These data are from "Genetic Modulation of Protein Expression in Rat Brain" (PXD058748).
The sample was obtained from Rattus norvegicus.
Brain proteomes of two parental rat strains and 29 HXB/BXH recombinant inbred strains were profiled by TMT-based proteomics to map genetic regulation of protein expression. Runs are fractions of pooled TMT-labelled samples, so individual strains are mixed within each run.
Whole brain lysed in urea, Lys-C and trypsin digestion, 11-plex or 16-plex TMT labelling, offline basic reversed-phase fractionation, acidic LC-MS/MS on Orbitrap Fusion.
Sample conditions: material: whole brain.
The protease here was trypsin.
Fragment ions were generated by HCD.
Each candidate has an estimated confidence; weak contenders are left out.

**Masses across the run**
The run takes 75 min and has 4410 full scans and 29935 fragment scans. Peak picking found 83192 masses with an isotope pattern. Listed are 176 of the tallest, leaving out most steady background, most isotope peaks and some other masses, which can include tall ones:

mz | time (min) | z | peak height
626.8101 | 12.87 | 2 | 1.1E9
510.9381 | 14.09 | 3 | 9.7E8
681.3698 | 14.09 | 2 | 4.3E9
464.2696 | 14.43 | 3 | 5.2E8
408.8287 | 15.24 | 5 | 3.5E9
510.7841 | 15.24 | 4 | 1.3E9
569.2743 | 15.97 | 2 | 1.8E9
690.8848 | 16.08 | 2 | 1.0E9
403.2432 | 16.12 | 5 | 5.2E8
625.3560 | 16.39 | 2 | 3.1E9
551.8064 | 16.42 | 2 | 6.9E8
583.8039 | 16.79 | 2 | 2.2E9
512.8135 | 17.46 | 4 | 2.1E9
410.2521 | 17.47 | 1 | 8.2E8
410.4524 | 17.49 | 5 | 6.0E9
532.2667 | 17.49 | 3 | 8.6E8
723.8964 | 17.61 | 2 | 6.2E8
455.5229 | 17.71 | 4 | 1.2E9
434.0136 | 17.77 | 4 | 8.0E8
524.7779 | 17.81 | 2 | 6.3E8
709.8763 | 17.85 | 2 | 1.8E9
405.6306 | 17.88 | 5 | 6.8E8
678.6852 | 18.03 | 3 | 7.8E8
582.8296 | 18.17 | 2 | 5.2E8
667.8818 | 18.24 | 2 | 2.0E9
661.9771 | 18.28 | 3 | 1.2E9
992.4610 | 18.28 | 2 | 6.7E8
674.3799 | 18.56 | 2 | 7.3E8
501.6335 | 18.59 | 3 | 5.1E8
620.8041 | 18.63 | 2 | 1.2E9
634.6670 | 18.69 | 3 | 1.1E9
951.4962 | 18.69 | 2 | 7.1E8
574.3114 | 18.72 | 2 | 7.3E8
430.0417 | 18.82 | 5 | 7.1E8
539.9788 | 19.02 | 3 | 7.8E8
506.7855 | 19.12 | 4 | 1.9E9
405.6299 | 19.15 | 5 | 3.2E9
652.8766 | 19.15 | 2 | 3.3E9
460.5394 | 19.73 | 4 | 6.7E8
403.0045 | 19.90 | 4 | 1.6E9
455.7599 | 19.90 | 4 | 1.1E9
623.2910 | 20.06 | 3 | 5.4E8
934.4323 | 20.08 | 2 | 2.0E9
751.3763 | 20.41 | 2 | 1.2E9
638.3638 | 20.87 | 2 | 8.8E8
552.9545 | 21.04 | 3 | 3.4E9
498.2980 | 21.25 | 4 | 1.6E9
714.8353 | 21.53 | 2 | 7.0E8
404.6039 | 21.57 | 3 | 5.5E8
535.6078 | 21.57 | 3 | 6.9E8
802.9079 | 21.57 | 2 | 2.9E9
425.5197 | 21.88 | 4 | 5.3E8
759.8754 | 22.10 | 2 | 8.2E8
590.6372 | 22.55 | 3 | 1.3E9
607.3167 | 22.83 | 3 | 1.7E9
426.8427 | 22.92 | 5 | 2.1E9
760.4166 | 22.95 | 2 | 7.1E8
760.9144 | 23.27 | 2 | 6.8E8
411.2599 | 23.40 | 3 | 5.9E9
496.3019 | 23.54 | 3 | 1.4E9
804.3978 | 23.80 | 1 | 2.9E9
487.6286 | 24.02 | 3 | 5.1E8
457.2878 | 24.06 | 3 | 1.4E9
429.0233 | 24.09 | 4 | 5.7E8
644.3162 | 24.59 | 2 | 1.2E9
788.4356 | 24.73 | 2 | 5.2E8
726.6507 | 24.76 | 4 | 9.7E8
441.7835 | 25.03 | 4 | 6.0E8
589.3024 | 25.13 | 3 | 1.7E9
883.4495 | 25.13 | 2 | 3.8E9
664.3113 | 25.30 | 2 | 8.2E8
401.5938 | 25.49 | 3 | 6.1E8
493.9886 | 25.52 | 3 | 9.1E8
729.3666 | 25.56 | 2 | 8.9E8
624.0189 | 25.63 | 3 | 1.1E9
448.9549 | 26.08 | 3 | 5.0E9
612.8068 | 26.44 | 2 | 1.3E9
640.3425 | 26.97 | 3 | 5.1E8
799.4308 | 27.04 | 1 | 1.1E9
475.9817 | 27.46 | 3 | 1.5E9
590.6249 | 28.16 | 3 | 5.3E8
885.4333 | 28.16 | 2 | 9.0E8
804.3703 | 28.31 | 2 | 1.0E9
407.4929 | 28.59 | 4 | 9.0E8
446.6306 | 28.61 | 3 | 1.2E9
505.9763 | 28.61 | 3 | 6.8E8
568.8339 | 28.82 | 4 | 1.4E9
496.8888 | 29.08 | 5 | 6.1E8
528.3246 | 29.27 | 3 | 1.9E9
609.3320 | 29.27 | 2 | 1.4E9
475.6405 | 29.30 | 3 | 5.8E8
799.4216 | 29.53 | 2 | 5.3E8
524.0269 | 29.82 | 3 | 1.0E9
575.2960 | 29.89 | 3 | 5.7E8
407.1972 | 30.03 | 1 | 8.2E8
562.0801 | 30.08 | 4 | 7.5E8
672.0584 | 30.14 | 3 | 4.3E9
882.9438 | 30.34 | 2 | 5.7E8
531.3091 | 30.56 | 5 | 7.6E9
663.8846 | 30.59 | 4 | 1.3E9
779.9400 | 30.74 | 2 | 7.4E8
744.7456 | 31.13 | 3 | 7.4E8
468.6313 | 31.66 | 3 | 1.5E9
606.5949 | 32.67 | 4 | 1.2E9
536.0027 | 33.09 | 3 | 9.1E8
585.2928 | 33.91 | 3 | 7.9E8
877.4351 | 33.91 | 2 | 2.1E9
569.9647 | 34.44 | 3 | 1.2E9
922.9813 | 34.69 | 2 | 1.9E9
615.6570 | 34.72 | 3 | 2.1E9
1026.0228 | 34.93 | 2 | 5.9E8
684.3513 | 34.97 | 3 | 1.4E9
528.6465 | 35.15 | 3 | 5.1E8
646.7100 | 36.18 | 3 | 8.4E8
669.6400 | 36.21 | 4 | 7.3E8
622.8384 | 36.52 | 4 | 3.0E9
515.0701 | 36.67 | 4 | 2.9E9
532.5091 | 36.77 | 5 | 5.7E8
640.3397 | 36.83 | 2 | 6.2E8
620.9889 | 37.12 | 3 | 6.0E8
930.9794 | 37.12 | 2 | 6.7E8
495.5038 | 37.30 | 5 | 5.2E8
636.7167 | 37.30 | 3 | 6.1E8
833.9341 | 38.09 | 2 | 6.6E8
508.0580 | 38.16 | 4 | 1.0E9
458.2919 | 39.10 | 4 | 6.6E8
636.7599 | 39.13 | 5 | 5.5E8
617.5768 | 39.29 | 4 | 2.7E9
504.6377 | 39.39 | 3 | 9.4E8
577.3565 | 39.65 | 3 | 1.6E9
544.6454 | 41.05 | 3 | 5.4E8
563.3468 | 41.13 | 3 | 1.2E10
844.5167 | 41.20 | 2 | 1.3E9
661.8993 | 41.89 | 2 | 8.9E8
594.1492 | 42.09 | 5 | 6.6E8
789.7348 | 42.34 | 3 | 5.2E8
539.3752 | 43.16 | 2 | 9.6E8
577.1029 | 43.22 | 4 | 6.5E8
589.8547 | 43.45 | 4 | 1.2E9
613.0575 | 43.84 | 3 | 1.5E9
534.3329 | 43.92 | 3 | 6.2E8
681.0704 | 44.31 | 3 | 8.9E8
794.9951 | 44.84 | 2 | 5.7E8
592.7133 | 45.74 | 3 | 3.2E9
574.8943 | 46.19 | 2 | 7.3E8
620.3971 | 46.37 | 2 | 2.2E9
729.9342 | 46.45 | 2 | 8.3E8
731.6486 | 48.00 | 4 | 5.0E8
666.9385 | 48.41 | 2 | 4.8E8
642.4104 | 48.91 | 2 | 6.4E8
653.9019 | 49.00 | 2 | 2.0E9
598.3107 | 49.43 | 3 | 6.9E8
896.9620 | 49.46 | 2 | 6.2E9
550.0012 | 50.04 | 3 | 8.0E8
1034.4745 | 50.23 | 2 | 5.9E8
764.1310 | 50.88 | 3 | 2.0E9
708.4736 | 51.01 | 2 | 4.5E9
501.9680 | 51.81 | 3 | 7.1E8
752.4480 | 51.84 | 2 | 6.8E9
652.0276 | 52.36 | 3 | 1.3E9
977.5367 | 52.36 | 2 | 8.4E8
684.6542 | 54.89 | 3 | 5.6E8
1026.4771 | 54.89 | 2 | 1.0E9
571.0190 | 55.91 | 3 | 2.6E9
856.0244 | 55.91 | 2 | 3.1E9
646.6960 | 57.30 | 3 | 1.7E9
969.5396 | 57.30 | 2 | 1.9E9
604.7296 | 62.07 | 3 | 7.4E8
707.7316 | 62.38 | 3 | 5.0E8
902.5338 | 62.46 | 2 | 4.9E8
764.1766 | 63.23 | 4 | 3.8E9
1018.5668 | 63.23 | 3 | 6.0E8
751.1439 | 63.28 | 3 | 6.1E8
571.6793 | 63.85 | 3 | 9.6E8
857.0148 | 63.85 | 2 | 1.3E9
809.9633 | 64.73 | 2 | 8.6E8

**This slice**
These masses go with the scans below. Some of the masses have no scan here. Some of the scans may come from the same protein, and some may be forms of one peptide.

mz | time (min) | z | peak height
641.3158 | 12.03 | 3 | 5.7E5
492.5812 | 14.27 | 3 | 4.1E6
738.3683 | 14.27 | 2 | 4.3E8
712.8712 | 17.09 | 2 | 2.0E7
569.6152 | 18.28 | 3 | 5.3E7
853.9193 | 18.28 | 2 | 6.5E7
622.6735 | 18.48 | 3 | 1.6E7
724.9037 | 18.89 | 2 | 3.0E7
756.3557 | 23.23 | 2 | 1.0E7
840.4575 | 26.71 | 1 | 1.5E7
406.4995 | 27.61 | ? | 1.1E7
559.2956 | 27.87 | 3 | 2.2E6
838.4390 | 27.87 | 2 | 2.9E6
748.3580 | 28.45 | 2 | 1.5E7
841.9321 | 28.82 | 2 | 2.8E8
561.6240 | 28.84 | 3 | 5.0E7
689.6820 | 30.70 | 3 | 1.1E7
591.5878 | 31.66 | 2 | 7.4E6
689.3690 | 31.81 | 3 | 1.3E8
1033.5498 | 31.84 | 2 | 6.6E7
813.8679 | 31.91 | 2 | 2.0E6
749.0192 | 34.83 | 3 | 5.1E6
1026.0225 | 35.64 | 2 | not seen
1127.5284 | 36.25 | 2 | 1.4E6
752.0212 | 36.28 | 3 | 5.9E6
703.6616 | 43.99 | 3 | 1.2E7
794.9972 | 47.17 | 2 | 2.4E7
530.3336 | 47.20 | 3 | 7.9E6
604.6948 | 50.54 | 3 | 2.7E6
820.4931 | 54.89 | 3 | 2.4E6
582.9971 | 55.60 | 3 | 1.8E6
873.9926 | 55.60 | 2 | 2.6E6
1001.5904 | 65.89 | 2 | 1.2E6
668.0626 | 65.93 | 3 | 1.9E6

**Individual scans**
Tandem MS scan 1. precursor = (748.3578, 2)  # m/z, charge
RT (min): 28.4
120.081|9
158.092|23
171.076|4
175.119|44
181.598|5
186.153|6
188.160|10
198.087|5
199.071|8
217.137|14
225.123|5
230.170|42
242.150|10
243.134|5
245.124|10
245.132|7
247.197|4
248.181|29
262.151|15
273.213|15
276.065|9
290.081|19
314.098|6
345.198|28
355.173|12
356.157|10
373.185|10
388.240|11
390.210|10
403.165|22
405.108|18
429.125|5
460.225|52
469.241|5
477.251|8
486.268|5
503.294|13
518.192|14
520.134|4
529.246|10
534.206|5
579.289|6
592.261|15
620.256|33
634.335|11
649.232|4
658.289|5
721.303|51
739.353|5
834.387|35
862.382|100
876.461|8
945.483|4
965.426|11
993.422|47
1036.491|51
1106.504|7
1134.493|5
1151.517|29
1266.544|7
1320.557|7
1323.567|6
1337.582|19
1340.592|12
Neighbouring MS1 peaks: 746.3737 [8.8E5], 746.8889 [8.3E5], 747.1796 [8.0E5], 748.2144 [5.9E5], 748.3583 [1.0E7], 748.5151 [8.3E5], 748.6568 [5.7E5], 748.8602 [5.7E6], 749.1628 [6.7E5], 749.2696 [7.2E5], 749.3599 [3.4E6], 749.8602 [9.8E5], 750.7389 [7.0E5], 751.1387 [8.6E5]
Hits:
#1 [+229.1629]-DDC[+57.0215]ELMLQSR (99%)
Protein: Centrosomal protein 170 (Cep170, A0A0G2K315)
Annotated peaks:
158.092 → y1-NH3
175.119 → y1
217.137 → LM-CO internal
225.123 → EL-H2O internal
230.170 → cleaved tag
242.150 → LQ internal
243.134 → EL internal
245.124 → y2-NH3
245.132 → LM internal
262.151 → y2
276.065 → DC[+57.0215] internal
290.081 → C[+57.0215]E internal
345.198 → b1
373.185 → y3-NH3
390.210 → y3
403.165 → C[+57.0215]EL internal
405.108 → DC[+57.0215]E internal
460.225 → b2
486.268 → y4-NH3
503.294 → y4
518.192 → DC[+57.0215]EL internal
534.206 → C[+57.0215]ELM internal
592.261 → a3
620.256 → b3
634.335 → y5
739.353 → p-H2O++
834.387 → a5
862.382 → b5
876.461 → y7
965.426 → a6
993.422 → b6
1036.491 → y8
1106.504 → b7
1134.493 → y9-NH3
1151.517 → y9

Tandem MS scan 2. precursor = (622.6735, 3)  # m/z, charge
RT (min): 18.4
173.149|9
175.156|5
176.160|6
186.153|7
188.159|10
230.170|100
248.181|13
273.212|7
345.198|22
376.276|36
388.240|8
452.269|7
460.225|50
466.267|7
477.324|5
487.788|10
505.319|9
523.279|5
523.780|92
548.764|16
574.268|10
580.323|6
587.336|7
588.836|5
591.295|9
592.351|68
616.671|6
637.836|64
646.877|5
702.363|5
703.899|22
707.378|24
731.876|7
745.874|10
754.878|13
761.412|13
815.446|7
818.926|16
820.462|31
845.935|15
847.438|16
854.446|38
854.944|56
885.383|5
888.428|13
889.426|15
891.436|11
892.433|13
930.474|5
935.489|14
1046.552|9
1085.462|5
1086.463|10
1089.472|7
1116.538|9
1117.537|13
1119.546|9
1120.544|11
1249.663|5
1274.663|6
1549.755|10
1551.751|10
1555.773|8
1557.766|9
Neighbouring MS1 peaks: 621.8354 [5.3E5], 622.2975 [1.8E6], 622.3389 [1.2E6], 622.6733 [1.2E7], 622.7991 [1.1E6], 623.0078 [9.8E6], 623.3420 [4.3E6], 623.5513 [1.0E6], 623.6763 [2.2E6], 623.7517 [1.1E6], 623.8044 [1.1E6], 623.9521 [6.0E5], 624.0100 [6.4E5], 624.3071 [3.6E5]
Hits:
#1 [+229.1629]-DDNK[+229.1629]DIDSEK[+229.1629] (99%)
Protein: Transcription elongation regulator 1 (Tcerg1, A0ABK0LU61)
Annotated peaks:
230.170 → cleaved tag
345.198 → b1
376.276 → y1
460.225 → b2
466.267 → b4++
505.319 → y2
523.780 → b5++
574.268 → b3
580.323 → b6++
587.336 → DNK[+229.1629] internal
592.351 → y3
616.671 → p-H2O+++
637.836 → b7++
646.877 → y7++
702.363 → DNK[+229.1629]D internal
703.899 → y8++
707.378 → y4
745.874 → b9++
761.412 → y9++
820.462 → y5
935.489 → y6
1046.552 → b5
1274.663 → b7

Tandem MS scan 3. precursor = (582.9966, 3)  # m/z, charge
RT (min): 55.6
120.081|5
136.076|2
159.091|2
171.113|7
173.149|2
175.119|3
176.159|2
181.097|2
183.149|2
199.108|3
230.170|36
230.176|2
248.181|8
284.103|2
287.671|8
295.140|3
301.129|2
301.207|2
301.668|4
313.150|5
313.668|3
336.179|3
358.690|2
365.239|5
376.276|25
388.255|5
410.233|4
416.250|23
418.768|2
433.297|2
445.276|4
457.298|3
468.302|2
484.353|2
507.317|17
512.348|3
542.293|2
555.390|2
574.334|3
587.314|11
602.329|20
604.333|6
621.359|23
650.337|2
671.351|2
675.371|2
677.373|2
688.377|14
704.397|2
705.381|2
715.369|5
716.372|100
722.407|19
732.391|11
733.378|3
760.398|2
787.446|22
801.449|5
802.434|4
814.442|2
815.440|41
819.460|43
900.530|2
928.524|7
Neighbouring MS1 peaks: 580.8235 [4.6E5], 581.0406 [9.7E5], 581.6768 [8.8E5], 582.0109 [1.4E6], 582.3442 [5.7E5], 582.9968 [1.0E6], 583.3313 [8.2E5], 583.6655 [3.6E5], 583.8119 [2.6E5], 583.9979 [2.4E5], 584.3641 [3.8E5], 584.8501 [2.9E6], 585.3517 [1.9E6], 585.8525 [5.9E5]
Hits:
#1 [+229.1629]-WWNVLPTNMK[+229.1629] (99%)
Protein: Similar to RIKEN cDNA 9330182L06 (Predicted), isoform CRA_a (Elapor2, A6K224)
Annotated peaks:
159.091 → imm(W)
171.113 → PT-CO internal
181.097 → PT-H2O internal
199.108 → PT internal
230.170 → cleaved tag
295.140 → PTN-H2O internal
301.129 → WN internal
313.150 → PTN internal
376.276 → y1
388.255 → a1
410.233 → y5++
416.250 → b1
507.317 → y2
574.334 → a2
602.329 → b2
604.333 → y3-NH3
621.359 → y3
688.377 → a3
704.397 → y4-H2O
705.381 → y4-NH3
716.372 → b3
722.407 → y4
787.446 → a4
801.449 → y5-H2O
802.434 → y5-NH3
815.440 → b4
819.460 → y5
900.530 → a5
928.524 → b5

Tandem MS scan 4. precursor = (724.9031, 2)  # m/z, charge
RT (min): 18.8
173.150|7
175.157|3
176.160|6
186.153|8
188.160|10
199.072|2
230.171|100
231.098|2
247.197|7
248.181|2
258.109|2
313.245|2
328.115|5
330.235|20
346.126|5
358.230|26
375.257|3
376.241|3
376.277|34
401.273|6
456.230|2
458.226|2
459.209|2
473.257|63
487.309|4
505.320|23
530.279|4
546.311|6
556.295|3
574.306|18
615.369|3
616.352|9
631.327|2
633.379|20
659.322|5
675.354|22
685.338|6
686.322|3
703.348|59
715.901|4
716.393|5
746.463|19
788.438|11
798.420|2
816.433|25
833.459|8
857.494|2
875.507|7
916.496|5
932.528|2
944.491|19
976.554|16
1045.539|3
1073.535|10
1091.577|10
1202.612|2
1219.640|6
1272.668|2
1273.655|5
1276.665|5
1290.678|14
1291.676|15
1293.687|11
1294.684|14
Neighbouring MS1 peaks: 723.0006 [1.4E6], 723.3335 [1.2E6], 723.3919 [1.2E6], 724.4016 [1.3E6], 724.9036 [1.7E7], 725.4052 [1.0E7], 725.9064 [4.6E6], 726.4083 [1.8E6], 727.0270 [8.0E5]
Hits:
#1 [+229.1629]-QDTELQEK[+229.1629] (99%)
Protein: Centrosomal protein 170 (Cep170, A0A0G2K315)
Annotated peaks:
230.171 → cleaved tag
231.098 → TE internal
258.109 → QE internal
328.115 → DTE-H2O internal
330.235 → a1
346.126 → DTE internal
358.230 → b1
376.277 → y1
456.230 → b2-NH3
459.209 → DTEL internal
473.257 → b2
487.309 → y2-H2O
505.320 → y2
546.311 → a3
556.295 → b3-H2O
574.306 → b3
615.369 → y3-H2O
616.352 → y3-NH3
633.379 → y3
675.354 → a4
685.338 → b4-H2O
686.322 → b4-NH3
703.348 → b4
715.901 → p-H2O++
716.393 → p-NH3++
746.463 → y4
788.438 → a5
798.420 → b5-H2O
816.433 → b5
857.494 → y5-H2O
875.507 → y5
916.496 → a6
944.491 → b6
976.554 → y6
1045.539 → a7
1073.535 → b7
1091.577 → y7

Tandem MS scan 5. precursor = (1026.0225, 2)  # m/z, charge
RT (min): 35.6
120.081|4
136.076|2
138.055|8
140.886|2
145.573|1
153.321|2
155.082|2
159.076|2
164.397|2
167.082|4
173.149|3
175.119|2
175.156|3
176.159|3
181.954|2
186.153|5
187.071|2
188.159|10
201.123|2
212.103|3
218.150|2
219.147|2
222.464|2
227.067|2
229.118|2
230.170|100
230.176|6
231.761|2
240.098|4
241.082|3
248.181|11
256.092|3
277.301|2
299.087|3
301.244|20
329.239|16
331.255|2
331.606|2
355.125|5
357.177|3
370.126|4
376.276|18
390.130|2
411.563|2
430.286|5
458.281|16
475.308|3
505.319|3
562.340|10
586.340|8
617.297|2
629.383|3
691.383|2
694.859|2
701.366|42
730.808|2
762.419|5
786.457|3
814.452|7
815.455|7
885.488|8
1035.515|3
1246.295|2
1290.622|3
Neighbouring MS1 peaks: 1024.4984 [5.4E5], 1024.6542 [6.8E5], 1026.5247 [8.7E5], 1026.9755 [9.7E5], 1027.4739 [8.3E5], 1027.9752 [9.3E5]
Hits:
#1 [+229.1629]-VEQDLAMGTDAEGEK[+229.1629] (99%)
Protein: Syntaxin-binding protein 1 (Stxbp1, P61765)
Annotated peaks:
230.170 → cleaved tag
301.244 → a1
329.239 → b1
357.177 → QDL internal
376.276 → y1
430.286 → a2
458.281 → b2
505.319 → y2
562.340 → y3
586.340 → b3
691.383 → y4
701.366 → b4
762.419 → y5
786.457 → a5
814.452 → b5
885.488 → b6
1035.515 → y8

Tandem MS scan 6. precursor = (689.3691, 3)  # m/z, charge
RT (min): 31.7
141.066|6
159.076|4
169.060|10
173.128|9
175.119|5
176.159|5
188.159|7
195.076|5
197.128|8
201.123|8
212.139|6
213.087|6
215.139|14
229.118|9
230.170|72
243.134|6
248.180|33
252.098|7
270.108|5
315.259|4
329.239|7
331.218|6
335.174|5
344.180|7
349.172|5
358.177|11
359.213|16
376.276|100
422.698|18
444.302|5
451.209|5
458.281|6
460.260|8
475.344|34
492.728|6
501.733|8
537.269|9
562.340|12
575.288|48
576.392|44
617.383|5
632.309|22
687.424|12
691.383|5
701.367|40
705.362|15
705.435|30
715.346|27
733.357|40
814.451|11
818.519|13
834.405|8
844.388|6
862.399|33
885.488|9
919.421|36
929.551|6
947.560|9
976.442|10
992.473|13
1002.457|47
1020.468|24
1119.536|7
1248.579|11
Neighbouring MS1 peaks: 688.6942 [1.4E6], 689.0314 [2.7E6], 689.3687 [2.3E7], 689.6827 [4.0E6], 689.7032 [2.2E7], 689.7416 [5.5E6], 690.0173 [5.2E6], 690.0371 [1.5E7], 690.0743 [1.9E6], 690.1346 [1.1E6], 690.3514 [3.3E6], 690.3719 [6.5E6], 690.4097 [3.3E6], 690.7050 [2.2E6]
Hits:
#1 [+229.1629]-ETDGTEGTVEIETVK[+229.1629] (99%)
Protein: Protein phosphatase 1E (Ppm1e, Q80Z30)
Annotated peaks:
141.066 → GT-H2O internal
159.076 → GT internal
173.128 → TV-CO internal
201.123 → TV internal
215.139 → EI-CO internal
229.118 → VE internal
230.170 → cleaved tag
243.134 → EI internal
331.218 → a1
344.180 → IET internal
359.213 → b1
376.276 → y1
460.260 → b2
475.344 → y2
575.288 → b3
576.392 → y3
632.309 → b4
687.424 → y4-H2O
705.362 → a5
705.435 → y4
715.346 → b5-H2O
733.357 → b5
818.519 → y5
834.405 → a6
844.388 → b6-H2O
862.399 → b6
919.421 → b7
929.551 → y6-H2O
947.560 → y6
992.473 → a8
1002.457 → b8-H2O
1020.468 → b8
1119.536 → b9
1248.579 → b10
Another precursor seems to contribute: [+229.1629]-VEQDLAM[+15.9949]GTDAEGEK[+229.1629]/3 at m/z 689.68, with b2 458.281, y3 562.340, y4 691.383, b4 701.367, b5 814.451, b6 885.488

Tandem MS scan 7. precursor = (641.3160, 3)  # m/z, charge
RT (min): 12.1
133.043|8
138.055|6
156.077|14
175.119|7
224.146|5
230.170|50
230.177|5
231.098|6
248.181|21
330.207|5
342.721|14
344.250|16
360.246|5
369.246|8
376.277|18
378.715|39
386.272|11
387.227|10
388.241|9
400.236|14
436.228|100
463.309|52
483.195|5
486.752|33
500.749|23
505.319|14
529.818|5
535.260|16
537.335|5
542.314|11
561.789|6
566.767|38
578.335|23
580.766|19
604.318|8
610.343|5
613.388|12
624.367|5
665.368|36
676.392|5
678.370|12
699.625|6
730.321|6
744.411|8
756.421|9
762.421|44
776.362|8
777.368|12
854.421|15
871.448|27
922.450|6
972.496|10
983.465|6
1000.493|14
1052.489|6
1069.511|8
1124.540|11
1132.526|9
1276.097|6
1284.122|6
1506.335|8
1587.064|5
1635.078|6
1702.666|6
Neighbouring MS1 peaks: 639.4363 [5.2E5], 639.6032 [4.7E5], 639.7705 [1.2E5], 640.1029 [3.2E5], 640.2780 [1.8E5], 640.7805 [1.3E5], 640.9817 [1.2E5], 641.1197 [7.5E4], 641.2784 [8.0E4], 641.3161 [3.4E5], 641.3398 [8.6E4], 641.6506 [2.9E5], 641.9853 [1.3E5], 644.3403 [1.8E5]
Hits:
#1 [+229.1629]-RPASDDEC[+57.0215]PSDSK[+229.1629] (99%)
Protein: E3 ubiquitin-protein ligase UHRF (Uhrf2, A0ABK0LZ93)
Annotated peaks:
133.043 → imm(C(cam))
230.170 → cleaved tag
376.277 → y1
378.715 → b5++
386.272 → b1
436.228 → b6++
463.309 → y2
500.749 → b7++
537.335 → b3-NH3
578.335 → y3
580.766 → b8++
624.367 → b4-NH3
665.368 → y4
730.321 → b11++
744.411 → y5-H2O
756.421 → b5
762.421 → y5
854.421 → b6-NH3
871.448 → b6
922.450 → y6
972.496 → a7
983.465 → b7-NH3
1000.493 → b7

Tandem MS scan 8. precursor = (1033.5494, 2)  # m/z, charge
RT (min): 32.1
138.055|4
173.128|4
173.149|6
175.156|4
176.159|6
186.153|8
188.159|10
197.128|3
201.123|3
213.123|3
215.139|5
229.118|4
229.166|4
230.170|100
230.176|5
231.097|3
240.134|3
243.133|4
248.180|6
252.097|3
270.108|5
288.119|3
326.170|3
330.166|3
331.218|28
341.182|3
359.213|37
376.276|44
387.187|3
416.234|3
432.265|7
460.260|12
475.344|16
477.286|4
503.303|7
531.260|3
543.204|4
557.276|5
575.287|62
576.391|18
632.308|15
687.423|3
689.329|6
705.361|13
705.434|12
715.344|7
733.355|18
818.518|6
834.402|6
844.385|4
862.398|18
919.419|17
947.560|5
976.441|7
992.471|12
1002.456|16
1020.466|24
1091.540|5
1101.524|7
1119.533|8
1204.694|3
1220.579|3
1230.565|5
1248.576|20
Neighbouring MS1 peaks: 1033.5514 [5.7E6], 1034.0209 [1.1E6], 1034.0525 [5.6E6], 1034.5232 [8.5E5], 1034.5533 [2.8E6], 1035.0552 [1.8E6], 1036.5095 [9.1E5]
Same neutral mass as scan 6, at another charge and at about the same time. The peaks in common include scan 6's b9, b10, y1, y2, y3, y4, y5 and y6.
Hits:
#1 [+229.1629]-ETDGTEGTVEIETVK[+229.1629] (99%)
Protein: Protein phosphatase 1E (Ppm1e, Q80Z30)
Annotated peaks:
173.128 → TV-CO internal
201.123 → TV internal
215.139 → EI-CO internal
229.118 → VE internal
230.170 → cleaved tag
231.097 → TE internal
243.133 → EI internal
270.108 → GTE-H2O internal
288.119 → GTE internal
330.166 → TVE internal
331.218 → a1
359.213 → b1
376.276 → y1
387.187 → EGTV internal
432.265 → a2
460.260 → b2
475.344 → y2
557.276 → b3-H2O
575.287 → b3
576.391 → y3
632.308 → b4
687.423 → y4-H2O
705.361 → a5
705.434 → y4
715.344 → b5-H2O
733.355 → b5
818.518 → y5
834.402 → a6
844.385 → b6-H2O
862.398 → b6
919.419 → b7
947.560 → y6
992.471 → a8
1002.456 → b8-H2O
1020.466 → b8
1091.540 → a9
1101.524 → b9-H2O
1119.533 → b9
1204.694 → y9
1220.579 → a10
1230.565 → b10-H2O
1248.576 → b10

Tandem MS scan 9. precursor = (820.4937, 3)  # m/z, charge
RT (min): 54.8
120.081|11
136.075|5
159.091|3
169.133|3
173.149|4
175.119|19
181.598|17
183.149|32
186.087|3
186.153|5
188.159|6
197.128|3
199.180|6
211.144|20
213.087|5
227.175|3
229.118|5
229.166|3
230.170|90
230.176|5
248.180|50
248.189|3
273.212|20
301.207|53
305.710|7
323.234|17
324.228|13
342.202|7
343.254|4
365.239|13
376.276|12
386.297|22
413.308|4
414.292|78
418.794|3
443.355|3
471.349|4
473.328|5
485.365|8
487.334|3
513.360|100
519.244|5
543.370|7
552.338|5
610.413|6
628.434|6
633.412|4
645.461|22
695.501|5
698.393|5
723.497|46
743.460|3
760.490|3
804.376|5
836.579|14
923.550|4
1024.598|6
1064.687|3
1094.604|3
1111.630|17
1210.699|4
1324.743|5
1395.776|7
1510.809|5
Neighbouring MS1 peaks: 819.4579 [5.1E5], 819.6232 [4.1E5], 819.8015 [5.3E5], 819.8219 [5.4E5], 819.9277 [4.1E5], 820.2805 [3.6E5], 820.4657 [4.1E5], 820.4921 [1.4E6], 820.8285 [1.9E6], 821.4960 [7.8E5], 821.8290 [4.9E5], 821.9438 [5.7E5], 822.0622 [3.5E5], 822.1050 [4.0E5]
Hits:
#1 [+229.1629]-AIVPILLDANVSTYDK[+229.1629]IR (99%)
Protein: Syntaxin-binding protein 1 (Stxbp1, P61765)
Annotated peaks:
136.075 → imm(Y)
169.133 → VP-CO internal
175.119 → y1
183.149 → PI-CO internal
186.087 → AN internal
197.128 → VP internal
199.180 → IL-CO internal
211.144 → PI internal
227.175 → IL internal
229.118 → LD internal
230.170 → cleaved tag
273.212 → a1
301.207 → b1
323.234 → y3++
324.228 → PIL internal
342.202 → LLD internal
386.297 → a2
414.292 → b2
443.355 → K[+229.1629]I-CO internal
471.349 → K[+229.1629]I internal
485.365 → a3
513.360 → b3
552.338 → PILLD internal
610.413 → b4
628.434 → y3-NH3
645.461 → y3
695.501 → a5
698.393 → y10++
723.497 → b5
743.460 → y4-NH3
760.490 → y4
836.579 → b6
923.550 → y5
1024.598 → y6
1064.687 → b8
1094.604 → y7-NH3
1111.630 → y7
1210.699 → y8
1324.743 → y9
1395.776 → y10
1510.809 → y11

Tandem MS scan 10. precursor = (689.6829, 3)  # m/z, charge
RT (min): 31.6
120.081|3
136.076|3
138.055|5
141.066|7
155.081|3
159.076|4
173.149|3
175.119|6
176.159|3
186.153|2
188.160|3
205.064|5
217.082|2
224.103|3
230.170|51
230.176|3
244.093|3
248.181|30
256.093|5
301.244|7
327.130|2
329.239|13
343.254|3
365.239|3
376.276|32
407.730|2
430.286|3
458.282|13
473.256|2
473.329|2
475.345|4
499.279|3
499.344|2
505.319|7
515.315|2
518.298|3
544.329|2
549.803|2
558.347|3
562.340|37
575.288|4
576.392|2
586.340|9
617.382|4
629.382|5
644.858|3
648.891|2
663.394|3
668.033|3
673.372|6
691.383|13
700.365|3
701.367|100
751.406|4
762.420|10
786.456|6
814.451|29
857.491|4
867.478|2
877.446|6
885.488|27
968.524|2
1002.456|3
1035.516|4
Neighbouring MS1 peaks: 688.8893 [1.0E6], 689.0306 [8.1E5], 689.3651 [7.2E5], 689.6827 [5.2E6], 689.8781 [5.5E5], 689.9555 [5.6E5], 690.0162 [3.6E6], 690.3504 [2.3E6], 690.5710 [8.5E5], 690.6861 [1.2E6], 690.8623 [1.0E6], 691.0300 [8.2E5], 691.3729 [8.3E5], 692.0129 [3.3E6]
Compared with scan 5, this peptide measures about 16.00 Da heavier. Shared peaks include scan 5's b5, b6, y1, y2, y3, y4, y5 and y8.
Hits:
#1 [+229.1629]-VEQDLAM[+15.9949]GTDAEGEK[+229.1629] (99%)
Protein: Syntaxin-binding protein 1 (Stxbp1, P61765)
Annotated peaks:
141.066 → GT-H2O internal
159.076 → GT internal
205.064 → M[+15.9949]G internal
217.082 → TD internal
230.170 → cleaved tag
244.093 → QD internal
301.244 → a1
329.239 → b1
376.276 → y1
430.286 → a2
458.282 → b2
505.319 → y2
544.329 → y3-H2O
558.347 → a3
562.340 → y3
586.340 → b3
673.372 → y4-H2O
691.383 → y4
701.367 → b4
762.420 → y5
786.456 → a5
814.451 → b5
857.491 → a6
867.478 → b6-H2O
877.446 → y6
885.488 → b6
968.524 → b7-CH4SO
1035.516 → y8

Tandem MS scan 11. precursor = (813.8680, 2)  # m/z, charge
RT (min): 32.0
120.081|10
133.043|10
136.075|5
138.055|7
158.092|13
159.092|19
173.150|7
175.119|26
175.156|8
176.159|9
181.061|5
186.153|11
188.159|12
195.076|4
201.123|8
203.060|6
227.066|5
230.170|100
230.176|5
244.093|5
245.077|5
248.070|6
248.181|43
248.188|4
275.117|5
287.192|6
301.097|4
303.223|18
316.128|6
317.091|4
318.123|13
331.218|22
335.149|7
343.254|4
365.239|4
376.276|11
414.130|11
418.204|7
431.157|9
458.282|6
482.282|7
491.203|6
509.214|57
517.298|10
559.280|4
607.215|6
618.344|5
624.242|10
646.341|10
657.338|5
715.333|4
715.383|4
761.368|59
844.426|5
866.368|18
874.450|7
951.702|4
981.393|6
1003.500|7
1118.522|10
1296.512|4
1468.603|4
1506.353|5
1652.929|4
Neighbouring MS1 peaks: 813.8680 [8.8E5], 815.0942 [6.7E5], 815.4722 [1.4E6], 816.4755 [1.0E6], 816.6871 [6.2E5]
Hits:
#1 [+229.1629]-TWEDIEDSSC[+57.0215]R (99%)
Protein: Histone-lysine N-methyltransferase SETDB1 (Setdb1, D4A081)
Annotated peaks:
133.043 → imm(C(cam))
158.092 → y1-NH3
159.092 → imm(W)
175.119 → y1
227.066 → ED-H2O internal
230.170 → cleaved tag
245.077 → ED internal
248.070 → SC[+57.0215] internal
303.223 → a1
316.128 → WE internal
318.123 → y2-NH3
331.218 → b1
335.149 → y2
431.157 → WED internal
491.203 → y8++
509.214 → y4
517.298 → b2
607.215 → y5-NH3
618.344 → a3
624.242 → y5
646.341 → b3
761.368 → b4
866.368 → y7
874.450 → b5
981.393 → y8
1003.500 → b6
1118.522 → b7
1296.512 → y10

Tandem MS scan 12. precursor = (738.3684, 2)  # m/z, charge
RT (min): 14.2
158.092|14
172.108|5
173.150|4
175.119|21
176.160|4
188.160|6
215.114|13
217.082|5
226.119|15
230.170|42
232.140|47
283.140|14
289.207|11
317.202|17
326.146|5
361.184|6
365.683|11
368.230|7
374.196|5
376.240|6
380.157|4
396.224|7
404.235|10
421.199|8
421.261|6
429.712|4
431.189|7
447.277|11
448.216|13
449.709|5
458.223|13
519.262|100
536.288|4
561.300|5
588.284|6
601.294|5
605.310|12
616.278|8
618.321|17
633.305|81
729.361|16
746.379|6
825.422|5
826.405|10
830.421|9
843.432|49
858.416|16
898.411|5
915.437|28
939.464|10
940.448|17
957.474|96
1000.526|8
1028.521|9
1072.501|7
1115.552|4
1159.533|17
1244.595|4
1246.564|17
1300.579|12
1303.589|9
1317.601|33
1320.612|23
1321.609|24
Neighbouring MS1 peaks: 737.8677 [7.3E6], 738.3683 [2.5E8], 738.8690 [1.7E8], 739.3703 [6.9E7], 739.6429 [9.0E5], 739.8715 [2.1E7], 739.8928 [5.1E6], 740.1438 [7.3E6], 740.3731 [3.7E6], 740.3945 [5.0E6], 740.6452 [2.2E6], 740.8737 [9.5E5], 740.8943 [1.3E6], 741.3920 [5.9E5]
Hits:
#1 [+229.1629]-SSDNPQGLSEGR (99%)
Protein: Microtubule-associated protein (Map2, A0A8I6GHK9)
Annotated peaks:
158.092 → y1-NH3
175.119 → y1
215.114 → y2-NH3
217.082 → SE internal
226.119 → PQ internal
230.170 → cleaved tag
232.140 → y2
283.140 → PQG internal
289.207 → a1
317.202 → b1
361.184 → y3
376.240 → a2
396.224 → PQGL internal
404.235 → b2
431.189 → y4-NH3
448.216 → y4
519.262 → b3
561.300 → y5
601.294 → y6-NH3
605.310 → a4
616.278 → b4-NH3
618.321 → y6
633.305 → b4
729.361 → p-H2O++
746.379 → y7
825.422 → y8-H2O
826.405 → y8-NH3
830.421 → a6
843.432 → y8
858.416 → b6
898.411 → b7-NH3
915.437 → b7
939.464 → y9-H2O
940.448 → y9-NH3
957.474 → y9
1000.526 → a8
1028.521 → b8
1072.501 → y10
1115.552 → b9
1159.533 → y11
1244.595 → b10

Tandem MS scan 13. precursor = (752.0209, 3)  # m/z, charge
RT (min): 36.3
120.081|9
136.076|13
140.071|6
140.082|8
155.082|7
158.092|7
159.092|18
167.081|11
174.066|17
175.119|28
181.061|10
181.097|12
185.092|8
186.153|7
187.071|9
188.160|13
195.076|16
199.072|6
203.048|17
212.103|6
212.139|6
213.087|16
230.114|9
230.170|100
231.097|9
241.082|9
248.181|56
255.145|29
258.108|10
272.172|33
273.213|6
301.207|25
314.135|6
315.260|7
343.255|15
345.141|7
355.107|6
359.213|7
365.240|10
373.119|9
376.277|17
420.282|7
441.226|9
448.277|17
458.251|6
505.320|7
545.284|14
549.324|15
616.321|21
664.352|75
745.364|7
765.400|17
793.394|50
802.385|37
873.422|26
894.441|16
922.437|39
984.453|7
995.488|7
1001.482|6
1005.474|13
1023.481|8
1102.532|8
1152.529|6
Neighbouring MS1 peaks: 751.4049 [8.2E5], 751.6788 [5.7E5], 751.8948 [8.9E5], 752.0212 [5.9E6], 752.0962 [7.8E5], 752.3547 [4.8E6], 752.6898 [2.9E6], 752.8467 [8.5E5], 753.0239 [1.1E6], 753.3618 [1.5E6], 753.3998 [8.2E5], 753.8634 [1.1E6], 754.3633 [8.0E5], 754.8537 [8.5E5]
Hits:
#1 [+229.1629]-AFTDEETETQAGEASWPR (99%)
Protein: DM1 locus, WD repeat containing (Dmwd, F1M3D2)
Annotated peaks:
120.081 → imm(F)
158.092 → y1-NH3
159.092 → imm(W)
175.119 → y1
187.071 → GE internal
212.103 → TQ-H2O internal
213.087 → ET-H2O internal
230.114 → TQ internal
230.170 → cleaved tag
231.097 → ET internal
255.145 → y2-NH3
258.108 → AGE internal
272.172 → y2
273.213 → a1
301.207 → b1
345.141 → GEAS internal
420.282 → a2
441.226 → y3-NH3
448.277 → b2
458.251 → y3
545.284 → y4
549.324 → b3
616.321 → y5
664.352 → b4
745.364 → y6
765.400 → a5
793.394 → b5
802.385 → y7
873.422 → y8
894.441 → a6
922.437 → b6
984.453 → y9-NH3
995.488 → a7
1001.482 → y9
1005.474 → b7-H2O
1023.481 → b7
1102.532 → y10
1152.529 → b8

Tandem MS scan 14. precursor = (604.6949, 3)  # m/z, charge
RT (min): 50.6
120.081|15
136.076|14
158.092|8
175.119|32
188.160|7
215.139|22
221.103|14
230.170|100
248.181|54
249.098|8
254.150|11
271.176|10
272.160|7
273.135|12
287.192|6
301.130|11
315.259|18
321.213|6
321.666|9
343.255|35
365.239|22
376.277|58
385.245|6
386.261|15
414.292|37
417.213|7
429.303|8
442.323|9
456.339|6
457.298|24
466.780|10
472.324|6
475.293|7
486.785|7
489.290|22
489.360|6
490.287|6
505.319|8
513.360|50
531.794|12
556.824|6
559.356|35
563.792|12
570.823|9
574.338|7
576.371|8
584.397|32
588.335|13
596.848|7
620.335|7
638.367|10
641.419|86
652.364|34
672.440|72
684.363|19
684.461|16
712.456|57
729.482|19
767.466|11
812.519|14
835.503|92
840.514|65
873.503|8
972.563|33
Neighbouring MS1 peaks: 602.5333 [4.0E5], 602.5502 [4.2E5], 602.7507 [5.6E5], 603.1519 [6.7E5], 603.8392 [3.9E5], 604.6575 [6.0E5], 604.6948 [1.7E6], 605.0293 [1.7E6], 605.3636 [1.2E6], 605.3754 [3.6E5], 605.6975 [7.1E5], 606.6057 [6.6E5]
Hits:
#1 [+229.1629]-IAVAGAQHYLSAILR (99%)
Protein: Phosphofurin acidic cluster sorting protein 2 (Pacs2, D3ZJG4)
Annotated peaks:
136.076 → imm(Y)
158.092 → y1-NH3
175.119 → y1
230.170 → cleaved tag
254.150 → LSA-H2O internal
271.176 → y2-NH3
272.160 → LSA internal
273.135 → HY-CO internal
301.130 → HY internal
315.259 → a1
343.255 → b1
385.245 → LSAI internal
414.292 → b2
472.324 → y4
486.785 → y8++
489.290 → b8++
513.360 → b3
559.356 → y5
570.823 → b9++
584.397 → b4
641.419 → b5
672.440 → y6
684.461 → a6
712.456 → b6
812.519 → a7
835.503 → y7
840.514 → b7
972.563 → y8

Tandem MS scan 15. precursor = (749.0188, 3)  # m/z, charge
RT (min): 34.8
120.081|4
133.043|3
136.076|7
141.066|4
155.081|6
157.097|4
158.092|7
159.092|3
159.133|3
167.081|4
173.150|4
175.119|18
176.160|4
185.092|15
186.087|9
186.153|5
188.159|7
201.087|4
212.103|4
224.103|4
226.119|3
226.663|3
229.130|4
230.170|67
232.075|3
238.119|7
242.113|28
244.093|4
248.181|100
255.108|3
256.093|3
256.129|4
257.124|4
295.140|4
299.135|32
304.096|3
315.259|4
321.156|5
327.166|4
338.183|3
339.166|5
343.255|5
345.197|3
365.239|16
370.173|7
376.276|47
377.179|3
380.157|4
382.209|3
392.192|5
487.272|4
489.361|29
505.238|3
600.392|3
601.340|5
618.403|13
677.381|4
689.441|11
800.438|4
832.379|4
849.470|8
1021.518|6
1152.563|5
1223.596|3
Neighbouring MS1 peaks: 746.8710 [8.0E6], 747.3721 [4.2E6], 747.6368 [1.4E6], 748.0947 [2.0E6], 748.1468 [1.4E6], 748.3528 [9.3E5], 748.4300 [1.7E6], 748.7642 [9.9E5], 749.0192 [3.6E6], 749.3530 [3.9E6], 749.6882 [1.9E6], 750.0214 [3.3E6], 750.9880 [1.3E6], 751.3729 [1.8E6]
Hits:
#1 [+42.0106]-AAGGAEGGPGPSAAMGDC[+57.0215]AEIK[+229.1629] (99%)
Protein: DM1 locus, WD repeat containing (Dmwd, F1M3D2)
Annotated peaks:
133.043 → imm(C(cam))
157.097 → a2
167.081 → b2-H2O
185.092 → b2
186.087 → AGG internal
212.103 → GGP internal
224.103 → b3-H2O
230.170 → cleaved tag
238.119 → PSA-H2O internal
242.113 → b3
244.093 → EGG internal
256.129 → PSA internal
257.124 → AGGA internal
299.135 → b4
304.096 → MGD internal
327.166 → PSAA internal
339.166 → PGPS internal
370.173 → b5
376.276 → y1
489.361 → y2
600.392 → y3-H2O
618.403 → y3
689.441 → y4
849.470 → y5
1021.518 → y7
1152.563 → y8
1223.596 → y9

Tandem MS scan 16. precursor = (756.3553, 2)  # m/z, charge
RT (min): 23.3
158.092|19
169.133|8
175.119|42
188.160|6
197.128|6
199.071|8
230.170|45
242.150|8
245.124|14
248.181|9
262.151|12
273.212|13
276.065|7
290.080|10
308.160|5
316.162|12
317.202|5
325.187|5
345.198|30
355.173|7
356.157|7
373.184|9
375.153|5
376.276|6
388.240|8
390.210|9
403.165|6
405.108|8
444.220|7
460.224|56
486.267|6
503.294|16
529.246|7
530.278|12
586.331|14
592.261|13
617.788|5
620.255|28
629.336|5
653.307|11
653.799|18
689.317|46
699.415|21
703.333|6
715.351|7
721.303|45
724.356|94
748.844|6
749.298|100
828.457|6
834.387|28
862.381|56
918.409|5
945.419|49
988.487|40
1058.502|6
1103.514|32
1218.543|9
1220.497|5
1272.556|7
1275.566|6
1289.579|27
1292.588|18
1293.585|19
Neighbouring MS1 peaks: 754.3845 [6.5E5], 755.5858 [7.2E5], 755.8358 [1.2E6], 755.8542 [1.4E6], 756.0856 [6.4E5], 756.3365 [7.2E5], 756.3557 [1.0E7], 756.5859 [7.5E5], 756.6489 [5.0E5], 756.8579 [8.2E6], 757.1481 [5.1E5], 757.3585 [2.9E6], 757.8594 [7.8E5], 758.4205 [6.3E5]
Relative to scan 1, this peptide measures about 16.00 Da heavier. Shared peaks include scan 1's b1, b2, b3, b5, y1, y2, y3 and y4.
Hits:
#1 [+229.1629]-DDC[+57.0215]ELM[+15.9949]LQSR (99%)
Protein: Centrosomal protein 170 (Cep170, A0A0G2K315)
Annotated peaks:
158.092 → y1-NH3
175.119 → y1
230.170 → cleaved tag
245.124 → y2-NH3
262.151 → y2
317.202 → a1
345.198 → b1
373.184 → y3-NH3
390.210 → y3
403.165 → C[+57.0215]EL internal
405.108 → DC[+57.0215]E internal
460.224 → b2
486.267 → y4-NH3
503.294 → y4
586.331 → y5-CH4SO
592.261 → a3
620.255 → b3
699.415 → y6-CH4SO
721.303 → a4
724.356 → p-CH4SO++
749.298 → b4
828.457 → y7-CH4SO
834.387 → a5
862.381 → b5
945.419 → b6-CH4SO
988.487 → y8-CH4SO
1058.502 → b7-CH4SO
1103.514 → y9-CH4SO

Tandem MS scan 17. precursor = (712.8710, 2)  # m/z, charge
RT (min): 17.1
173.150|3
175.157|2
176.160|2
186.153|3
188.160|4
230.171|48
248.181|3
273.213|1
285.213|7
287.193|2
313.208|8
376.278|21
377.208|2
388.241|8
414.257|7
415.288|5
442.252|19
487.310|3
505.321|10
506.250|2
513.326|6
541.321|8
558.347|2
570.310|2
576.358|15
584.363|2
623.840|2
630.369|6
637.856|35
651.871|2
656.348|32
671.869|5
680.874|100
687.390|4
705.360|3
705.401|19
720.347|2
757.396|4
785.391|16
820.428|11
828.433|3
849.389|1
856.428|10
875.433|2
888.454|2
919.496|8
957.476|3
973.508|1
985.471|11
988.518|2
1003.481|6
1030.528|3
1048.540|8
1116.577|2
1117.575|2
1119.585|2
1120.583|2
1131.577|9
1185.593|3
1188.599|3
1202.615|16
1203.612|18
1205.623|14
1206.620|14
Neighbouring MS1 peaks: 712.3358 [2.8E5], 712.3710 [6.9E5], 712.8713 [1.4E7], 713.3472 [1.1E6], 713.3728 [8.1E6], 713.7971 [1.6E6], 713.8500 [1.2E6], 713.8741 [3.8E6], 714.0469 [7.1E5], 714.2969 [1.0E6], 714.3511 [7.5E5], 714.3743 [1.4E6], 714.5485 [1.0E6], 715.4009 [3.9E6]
Hits:
#1 [+229.1629]-M[+15.9949]EVDEAEK[+229.1629] (99%)
Protein: 26S proteasome non-ATPase regulatory subunit 1 (Psmd1, O88761)
Annotated peaks:
230.171 → cleaved tag
376.278 → y1
377.208 → b1
442.252 → b2-CH4SO
487.310 → y2-H2O
505.321 → y2
506.250 → b2
541.321 → b3-CH4SO
558.347 → y3-H2O
576.358 → y3
656.348 → b4-CH4SO
680.874 → p-CH4SO++
687.390 → y4-H2O
705.401 → y4
720.347 → b4
785.391 → b5-CH4SO
820.428 → y5
849.389 → b5
856.428 → b6-CH4SO
919.496 → y6
985.471 → b7-CH4SO
1030.528 → y7-H2O
1048.540 → y7

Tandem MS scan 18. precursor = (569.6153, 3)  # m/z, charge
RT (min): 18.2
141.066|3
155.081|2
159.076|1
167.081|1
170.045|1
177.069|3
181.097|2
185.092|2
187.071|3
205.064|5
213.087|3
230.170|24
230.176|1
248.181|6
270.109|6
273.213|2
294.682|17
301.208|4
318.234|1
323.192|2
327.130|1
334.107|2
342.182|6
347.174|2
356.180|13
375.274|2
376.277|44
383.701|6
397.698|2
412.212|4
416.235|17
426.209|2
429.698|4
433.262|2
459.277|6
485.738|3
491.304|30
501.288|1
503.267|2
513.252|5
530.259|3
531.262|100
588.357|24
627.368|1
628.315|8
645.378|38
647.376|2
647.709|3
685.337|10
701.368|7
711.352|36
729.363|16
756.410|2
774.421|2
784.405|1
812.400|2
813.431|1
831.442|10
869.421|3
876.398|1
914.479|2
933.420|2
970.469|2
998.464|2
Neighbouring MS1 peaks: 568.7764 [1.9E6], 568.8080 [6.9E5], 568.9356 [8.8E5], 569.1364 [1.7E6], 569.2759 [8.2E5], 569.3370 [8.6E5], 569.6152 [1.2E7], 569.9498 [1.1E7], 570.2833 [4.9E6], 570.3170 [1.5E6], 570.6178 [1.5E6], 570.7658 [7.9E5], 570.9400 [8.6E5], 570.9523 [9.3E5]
Hits:
#1 [+229.1629]-ADDPTM[+15.9949]GEGPDK[+229.1629] (99%)
Protein: Syntaxin-binding protein 1 (Stxbp1, P61765)
Annotated peaks:
155.081 → GP internal
159.076 → GE-CO internal
177.069 → M[+15.9949]G-CO internal
185.092 → DP-CO internal
187.071 → GE internal
205.064 → M[+15.9949]G internal
213.087 → DP internal
230.170 → cleaved tag
270.109 → GPD internal
273.213 → a1
294.682 → y3++
301.208 → b1
323.192 → y4++
334.107 → M[+15.9949]GE internal
376.277 → y1
416.235 → b2
491.304 → y2
503.267 → a3
513.252 → b3-H2O
531.262 → b3
588.357 → y3
627.368 → y4-H2O
628.315 → b4
645.378 → y4
701.368 → a5
711.352 → b5-H2O
729.363 → b5
756.410 → y5-H2O
774.421 → y5
812.400 → b6-CH4SO
813.431 → y6-H2O
831.442 → y6
869.421 → b7-CH4SO
876.398 → b6
914.479 → y7-CH4SO
933.420 → b7
998.464 → b8-CH4SO

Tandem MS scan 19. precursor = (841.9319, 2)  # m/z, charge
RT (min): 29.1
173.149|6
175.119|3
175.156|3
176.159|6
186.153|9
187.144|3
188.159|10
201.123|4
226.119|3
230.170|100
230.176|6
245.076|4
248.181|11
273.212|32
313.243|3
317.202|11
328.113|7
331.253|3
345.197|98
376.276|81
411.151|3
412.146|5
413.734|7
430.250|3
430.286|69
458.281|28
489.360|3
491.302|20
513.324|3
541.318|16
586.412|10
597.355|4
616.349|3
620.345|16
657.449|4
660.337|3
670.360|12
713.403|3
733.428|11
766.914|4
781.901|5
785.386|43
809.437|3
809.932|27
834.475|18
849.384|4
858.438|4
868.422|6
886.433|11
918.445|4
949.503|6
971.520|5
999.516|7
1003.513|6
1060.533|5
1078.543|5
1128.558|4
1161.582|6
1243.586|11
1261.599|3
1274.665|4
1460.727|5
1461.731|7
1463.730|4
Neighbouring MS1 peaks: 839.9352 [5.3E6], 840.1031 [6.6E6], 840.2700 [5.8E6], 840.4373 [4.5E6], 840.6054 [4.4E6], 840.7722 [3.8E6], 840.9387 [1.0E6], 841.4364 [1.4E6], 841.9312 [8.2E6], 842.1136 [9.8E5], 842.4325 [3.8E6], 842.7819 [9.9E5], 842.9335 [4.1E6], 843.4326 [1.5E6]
Hits:
#1 [+229.1629]-DIM[+15.9949]EDTIEDK[+229.1629] (99%)
Protein: Syntaxin-binding protein 1 (Stxbp1, P61765)
Annotated peaks:
230.170 → cleaved tag
245.076 → ED internal
317.202 → a1
345.197 → b1
376.276 → y1
430.286 → a2
458.281 → b2
491.302 → y2
541.318 → b3-CH4SO
620.345 → y3
670.360 → b4-CH4SO
733.428 → y4
785.386 → b5-CH4SO
809.932 → p-CH4SO++
834.475 → y5
849.384 → b5
886.433 → b6-CH4SO
949.503 → y6
999.516 → b7-CH4SO
1060.533 → y7-H2O
1078.543 → y7
1128.558 → b8-CH4SO
1161.582 → y8-CH4SO
1243.586 → b9-CH4SO
1274.665 → y9-CH4SO

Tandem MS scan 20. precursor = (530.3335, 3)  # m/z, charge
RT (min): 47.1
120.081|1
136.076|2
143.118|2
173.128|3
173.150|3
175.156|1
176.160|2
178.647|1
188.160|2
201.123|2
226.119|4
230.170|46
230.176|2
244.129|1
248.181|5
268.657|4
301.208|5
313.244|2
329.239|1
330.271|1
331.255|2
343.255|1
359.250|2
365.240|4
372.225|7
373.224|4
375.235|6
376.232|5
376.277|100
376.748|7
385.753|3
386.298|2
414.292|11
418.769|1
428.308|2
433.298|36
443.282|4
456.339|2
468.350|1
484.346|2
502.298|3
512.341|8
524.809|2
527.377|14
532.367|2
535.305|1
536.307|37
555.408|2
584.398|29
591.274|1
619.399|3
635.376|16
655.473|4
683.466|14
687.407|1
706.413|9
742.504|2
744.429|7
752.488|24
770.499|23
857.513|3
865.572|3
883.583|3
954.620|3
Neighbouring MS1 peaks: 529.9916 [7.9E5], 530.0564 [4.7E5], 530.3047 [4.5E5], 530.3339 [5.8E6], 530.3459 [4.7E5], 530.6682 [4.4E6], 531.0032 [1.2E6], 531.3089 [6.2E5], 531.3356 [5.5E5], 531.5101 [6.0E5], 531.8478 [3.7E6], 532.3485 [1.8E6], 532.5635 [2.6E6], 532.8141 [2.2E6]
Hits:
#1 [+229.1629]-VVVC[+57.0215]GLLSVGK[+229.1629] (99%)
Protein: NFKB inhibitor interacting Ras-like 1 (Nkiras1, A0A8I6APQ3)
Annotated peaks:
226.119 → SVG-H2O internal
230.170 → cleaved tag
244.129 → SVG internal
329.239 → b1
359.250 → y1-NH3
376.277 → y1
428.308 → b2
433.298 → y2
443.282 → y7-NH3++
527.377 → b3
532.367 → y3
619.399 → y4
687.407 → b4
744.429 → b5
857.513 → b6

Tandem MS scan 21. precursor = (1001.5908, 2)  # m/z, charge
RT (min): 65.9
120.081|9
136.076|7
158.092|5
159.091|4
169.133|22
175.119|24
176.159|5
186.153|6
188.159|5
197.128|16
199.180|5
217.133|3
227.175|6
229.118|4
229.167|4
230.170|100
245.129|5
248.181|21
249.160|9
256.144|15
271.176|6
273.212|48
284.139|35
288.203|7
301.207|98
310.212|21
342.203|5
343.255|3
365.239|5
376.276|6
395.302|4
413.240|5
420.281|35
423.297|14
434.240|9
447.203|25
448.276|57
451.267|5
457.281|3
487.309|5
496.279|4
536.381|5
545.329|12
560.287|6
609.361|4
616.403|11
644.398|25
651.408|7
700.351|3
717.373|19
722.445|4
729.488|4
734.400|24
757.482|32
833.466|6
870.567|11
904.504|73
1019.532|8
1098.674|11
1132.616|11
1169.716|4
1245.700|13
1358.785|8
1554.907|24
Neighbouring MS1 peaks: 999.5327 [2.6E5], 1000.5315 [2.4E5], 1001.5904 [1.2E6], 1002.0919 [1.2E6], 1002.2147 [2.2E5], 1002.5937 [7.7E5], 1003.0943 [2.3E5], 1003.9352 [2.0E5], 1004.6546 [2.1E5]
Hits:
#1 [+229.1629]-AFPVLLLDAVPWYLR (99%)
Protein: Phosphatidylinositol glycan anchor biosynthesis, class T (Pigt, A0A8I6GIH3)
Annotated peaks:
120.081 → imm(F)
136.076 → imm(Y)
158.092 → y1-NH3
159.091 → imm(W)
169.133 → PV-CO internal
175.119 → y1
197.128 → PV internal
199.180 → LL-CO internal
217.133 → FP-CO internal
227.175 → LL internal
229.118 → LD internal
230.170 → cleaved tag
245.129 → FP internal
256.144 → PW-CO internal
271.176 → y2-NH3
273.212 → a1
284.139 → PW internal
288.203 → y2
301.207 → b1
310.212 → PVL internal
342.203 → LLD internal
413.240 → LLDA internal
420.281 → a2
423.297 → PVLL internal
434.240 → y3-NH3
447.203 → PWY internal
448.276 → b2
451.267 → y3
457.281 → FPVL internal
536.381 → PVLLL internal
545.329 → b3
560.287 → PWYL internal
616.403 → a4
644.398 → b4
651.408 → PVLLLD internal
717.373 → y5-NH3
729.488 → a5
734.400 → y5
757.482 → b5
833.466 → y6
870.567 → b6
904.504 → y7
1019.532 → y8
1098.674 → b8
1132.616 → y9
1169.716 → b9
1245.700 → y10
1358.785 → y11
1554.907 → y13

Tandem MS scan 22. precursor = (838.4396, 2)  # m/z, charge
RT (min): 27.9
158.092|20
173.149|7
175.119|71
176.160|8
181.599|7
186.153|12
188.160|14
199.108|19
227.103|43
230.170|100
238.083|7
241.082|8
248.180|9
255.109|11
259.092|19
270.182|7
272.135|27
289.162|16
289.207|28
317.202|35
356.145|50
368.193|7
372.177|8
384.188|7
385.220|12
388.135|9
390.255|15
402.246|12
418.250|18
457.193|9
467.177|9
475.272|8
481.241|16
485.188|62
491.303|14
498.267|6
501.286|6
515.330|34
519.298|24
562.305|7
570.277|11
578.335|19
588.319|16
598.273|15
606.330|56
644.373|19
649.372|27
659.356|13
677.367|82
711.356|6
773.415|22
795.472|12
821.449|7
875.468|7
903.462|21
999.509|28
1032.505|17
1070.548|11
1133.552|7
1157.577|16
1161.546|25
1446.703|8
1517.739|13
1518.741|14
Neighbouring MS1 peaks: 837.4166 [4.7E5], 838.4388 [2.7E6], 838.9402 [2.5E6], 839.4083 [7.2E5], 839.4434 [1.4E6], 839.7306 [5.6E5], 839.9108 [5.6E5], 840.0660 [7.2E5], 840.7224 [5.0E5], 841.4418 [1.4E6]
Hits:
#1 [+229.1629]-STTSAPEEEILNR (99%)
Protein: Pro-apoptotic WT1 regulator (Pawr, A0ABK0M1Z1)
Annotated peaks:
158.092 → y1-NH3
175.119 → y1
199.108 → PE-CO internal
227.103 → PE internal
230.170 → cleaved tag
241.082 → EE-H2O internal
259.092 → EE internal
272.135 → y2-NH3
289.162 → y2
289.207 → a1
317.202 → b1
356.145 → PEE internal
372.177 → EEI internal
385.220 → y3-NH3
388.135 → EEE internal
390.255 → a2
402.246 → y3
418.250 → b2
485.188 → PEEE internal
491.303 → a3
501.286 → b3-H2O
515.330 → y4
519.298 → b3
578.335 → a4
588.319 → b4-H2O
598.273 → PEEEI internal
606.330 → b4
644.373 → y5
649.372 → a5
659.356 → b5-H2O
677.367 → b5
711.356 → PEEEIL internal
773.415 → y6
875.468 → a7
903.462 → b7
999.509 → y8
1032.505 → b8
1070.548 → y9
1133.552 → a9
1157.577 → y10
1161.546 → b9

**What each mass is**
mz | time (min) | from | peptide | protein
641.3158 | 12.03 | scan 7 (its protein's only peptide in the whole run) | [+229.1629]-RPASDDEC[+57.0215]PSDSK[+229.1629] | Uhrf2 (rests on one peptide)
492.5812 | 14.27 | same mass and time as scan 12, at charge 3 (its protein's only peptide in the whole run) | [+229.1629]-SSDNPQGLSEGR | Map2 (rests on one peptide)
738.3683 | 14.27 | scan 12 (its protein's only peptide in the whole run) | [+229.1629]-SSDNPQGLSEGR | Map2 (rests on one peptide)
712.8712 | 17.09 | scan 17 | [+229.1629]-M[+15.9949]EVDEAEK[+229.1629] | Psmd1
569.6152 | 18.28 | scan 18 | [+229.1629]-ADDPTM[+15.9949]GEGPDK[+229.1629] | Stxbp1
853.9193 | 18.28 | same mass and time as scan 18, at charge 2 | [+229.1629]-ADDPTM[+15.9949]GEGPDK[+229.1629] | Stxbp1
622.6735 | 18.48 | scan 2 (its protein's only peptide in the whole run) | [+229.1629]-DDNK[+229.1629]DIDSEK[+229.1629] | Tcerg1 (rests on one peptide)
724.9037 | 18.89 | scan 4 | [+229.1629]-QDTELQEK[+229.1629] | Cep170
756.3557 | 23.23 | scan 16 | [+229.1629]-DDC[+57.0215]ELM[+15.9949]LQSR | Cep170
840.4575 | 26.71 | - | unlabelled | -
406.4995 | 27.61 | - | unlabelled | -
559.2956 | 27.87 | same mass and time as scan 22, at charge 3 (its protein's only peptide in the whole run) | [+229.1629]-STTSAPEEEILNR | Pawr (rests on one peptide)
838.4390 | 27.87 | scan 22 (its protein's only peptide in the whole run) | [+229.1629]-STTSAPEEEILNR | Pawr (rests on one peptide)
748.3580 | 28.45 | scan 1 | [+229.1629]-DDC[+57.0215]ELMLQSR | Cep170
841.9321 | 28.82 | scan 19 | [+229.1629]-DIM[+15.9949]EDTIEDK[+229.1629] | Stxbp1
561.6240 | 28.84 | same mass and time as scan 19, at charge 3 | [+229.1629]-DIM[+15.9949]EDTIEDK[+229.1629] | Stxbp1
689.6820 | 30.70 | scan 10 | [+229.1629]-VEQDLAM[+15.9949]GTDAEGEK[+229.1629] | Stxbp1
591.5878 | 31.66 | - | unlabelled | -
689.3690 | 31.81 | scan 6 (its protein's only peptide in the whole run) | [+229.1629]-ETDGTEGTVEIETVK[+229.1629] | Ppm1e (rests on one peptide)
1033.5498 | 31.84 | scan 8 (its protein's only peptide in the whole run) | [+229.1629]-ETDGTEGTVEIETVK[+229.1629] | Ppm1e (rests on one peptide)
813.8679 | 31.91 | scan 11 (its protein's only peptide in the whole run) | [+229.1629]-TWEDIEDSSC[+57.0215]R | Setdb1 (rests on one peptide)
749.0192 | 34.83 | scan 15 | [+42.0106]-AAGGAEGGPGPSAAMGDC[+57.0215]AEIK[+229.1629] | Dmwd
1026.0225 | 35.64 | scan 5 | [+229.1629]-VEQDLAMGTDAEGEK[+229.1629] | Stxbp1
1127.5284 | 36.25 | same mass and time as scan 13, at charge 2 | [+229.1629]-AFTDEETETQAGEASWPR | Dmwd
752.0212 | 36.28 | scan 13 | [+229.1629]-AFTDEETETQAGEASWPR | Dmwd
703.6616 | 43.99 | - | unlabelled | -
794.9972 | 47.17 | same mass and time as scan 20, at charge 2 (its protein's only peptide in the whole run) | [+229.1629]-VVVC[+57.0215]GLLSVGK[+229.1629] | Nkiras1 (rests on one peptide)
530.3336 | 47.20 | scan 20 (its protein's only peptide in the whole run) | [+229.1629]-VVVC[+57.0215]GLLSVGK[+229.1629] | Nkiras1 (rests on one peptide)
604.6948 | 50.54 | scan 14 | [+229.1629]-IAVAGAQHYLSAILR | Pacs2
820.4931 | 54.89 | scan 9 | [+229.1629]-AIVPILLDANVSTYDK[+229.1629]IR | Stxbp1
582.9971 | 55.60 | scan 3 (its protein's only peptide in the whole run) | [+229.1629]-WWNVLPTNMK[+229.1629] | Elapor2 (rests on one peptide)
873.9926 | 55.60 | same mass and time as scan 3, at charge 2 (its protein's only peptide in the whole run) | [+229.1629]-WWNVLPTNMK[+229.1629] | Elapor2 (rests on one peptide)
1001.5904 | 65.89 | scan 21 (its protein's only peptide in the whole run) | [+229.1629]-AFPVLLLDAVPWYLR | Pigt (rests on one peptide)
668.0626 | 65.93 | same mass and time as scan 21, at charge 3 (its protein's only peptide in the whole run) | [+229.1629]-AFPVLLLDAVPWYLR | Pigt (rests on one peptide)

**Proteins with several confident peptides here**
- Scans 1, 4 and 16: 2 peptides of Centrosomal protein 170 (Cep170, A0A0G2K315). These scans cover residues 28-37 and 730-737 of its 1650 residues.
- Scans 5, 9, 10, 18 and 19: 4 peptides of Syntaxin-binding protein 1 (Stxbp1, P61765). These scans cover residues 214-225, 368-382, 389-406 and 484-493 of its 594 residues.
- Scans 13 and 15: 2 peptides of DM1 locus, WD repeat containing (Dmwd, F1M3D2). These scans cover residues 2-23 and 625-642 of its 678 residues.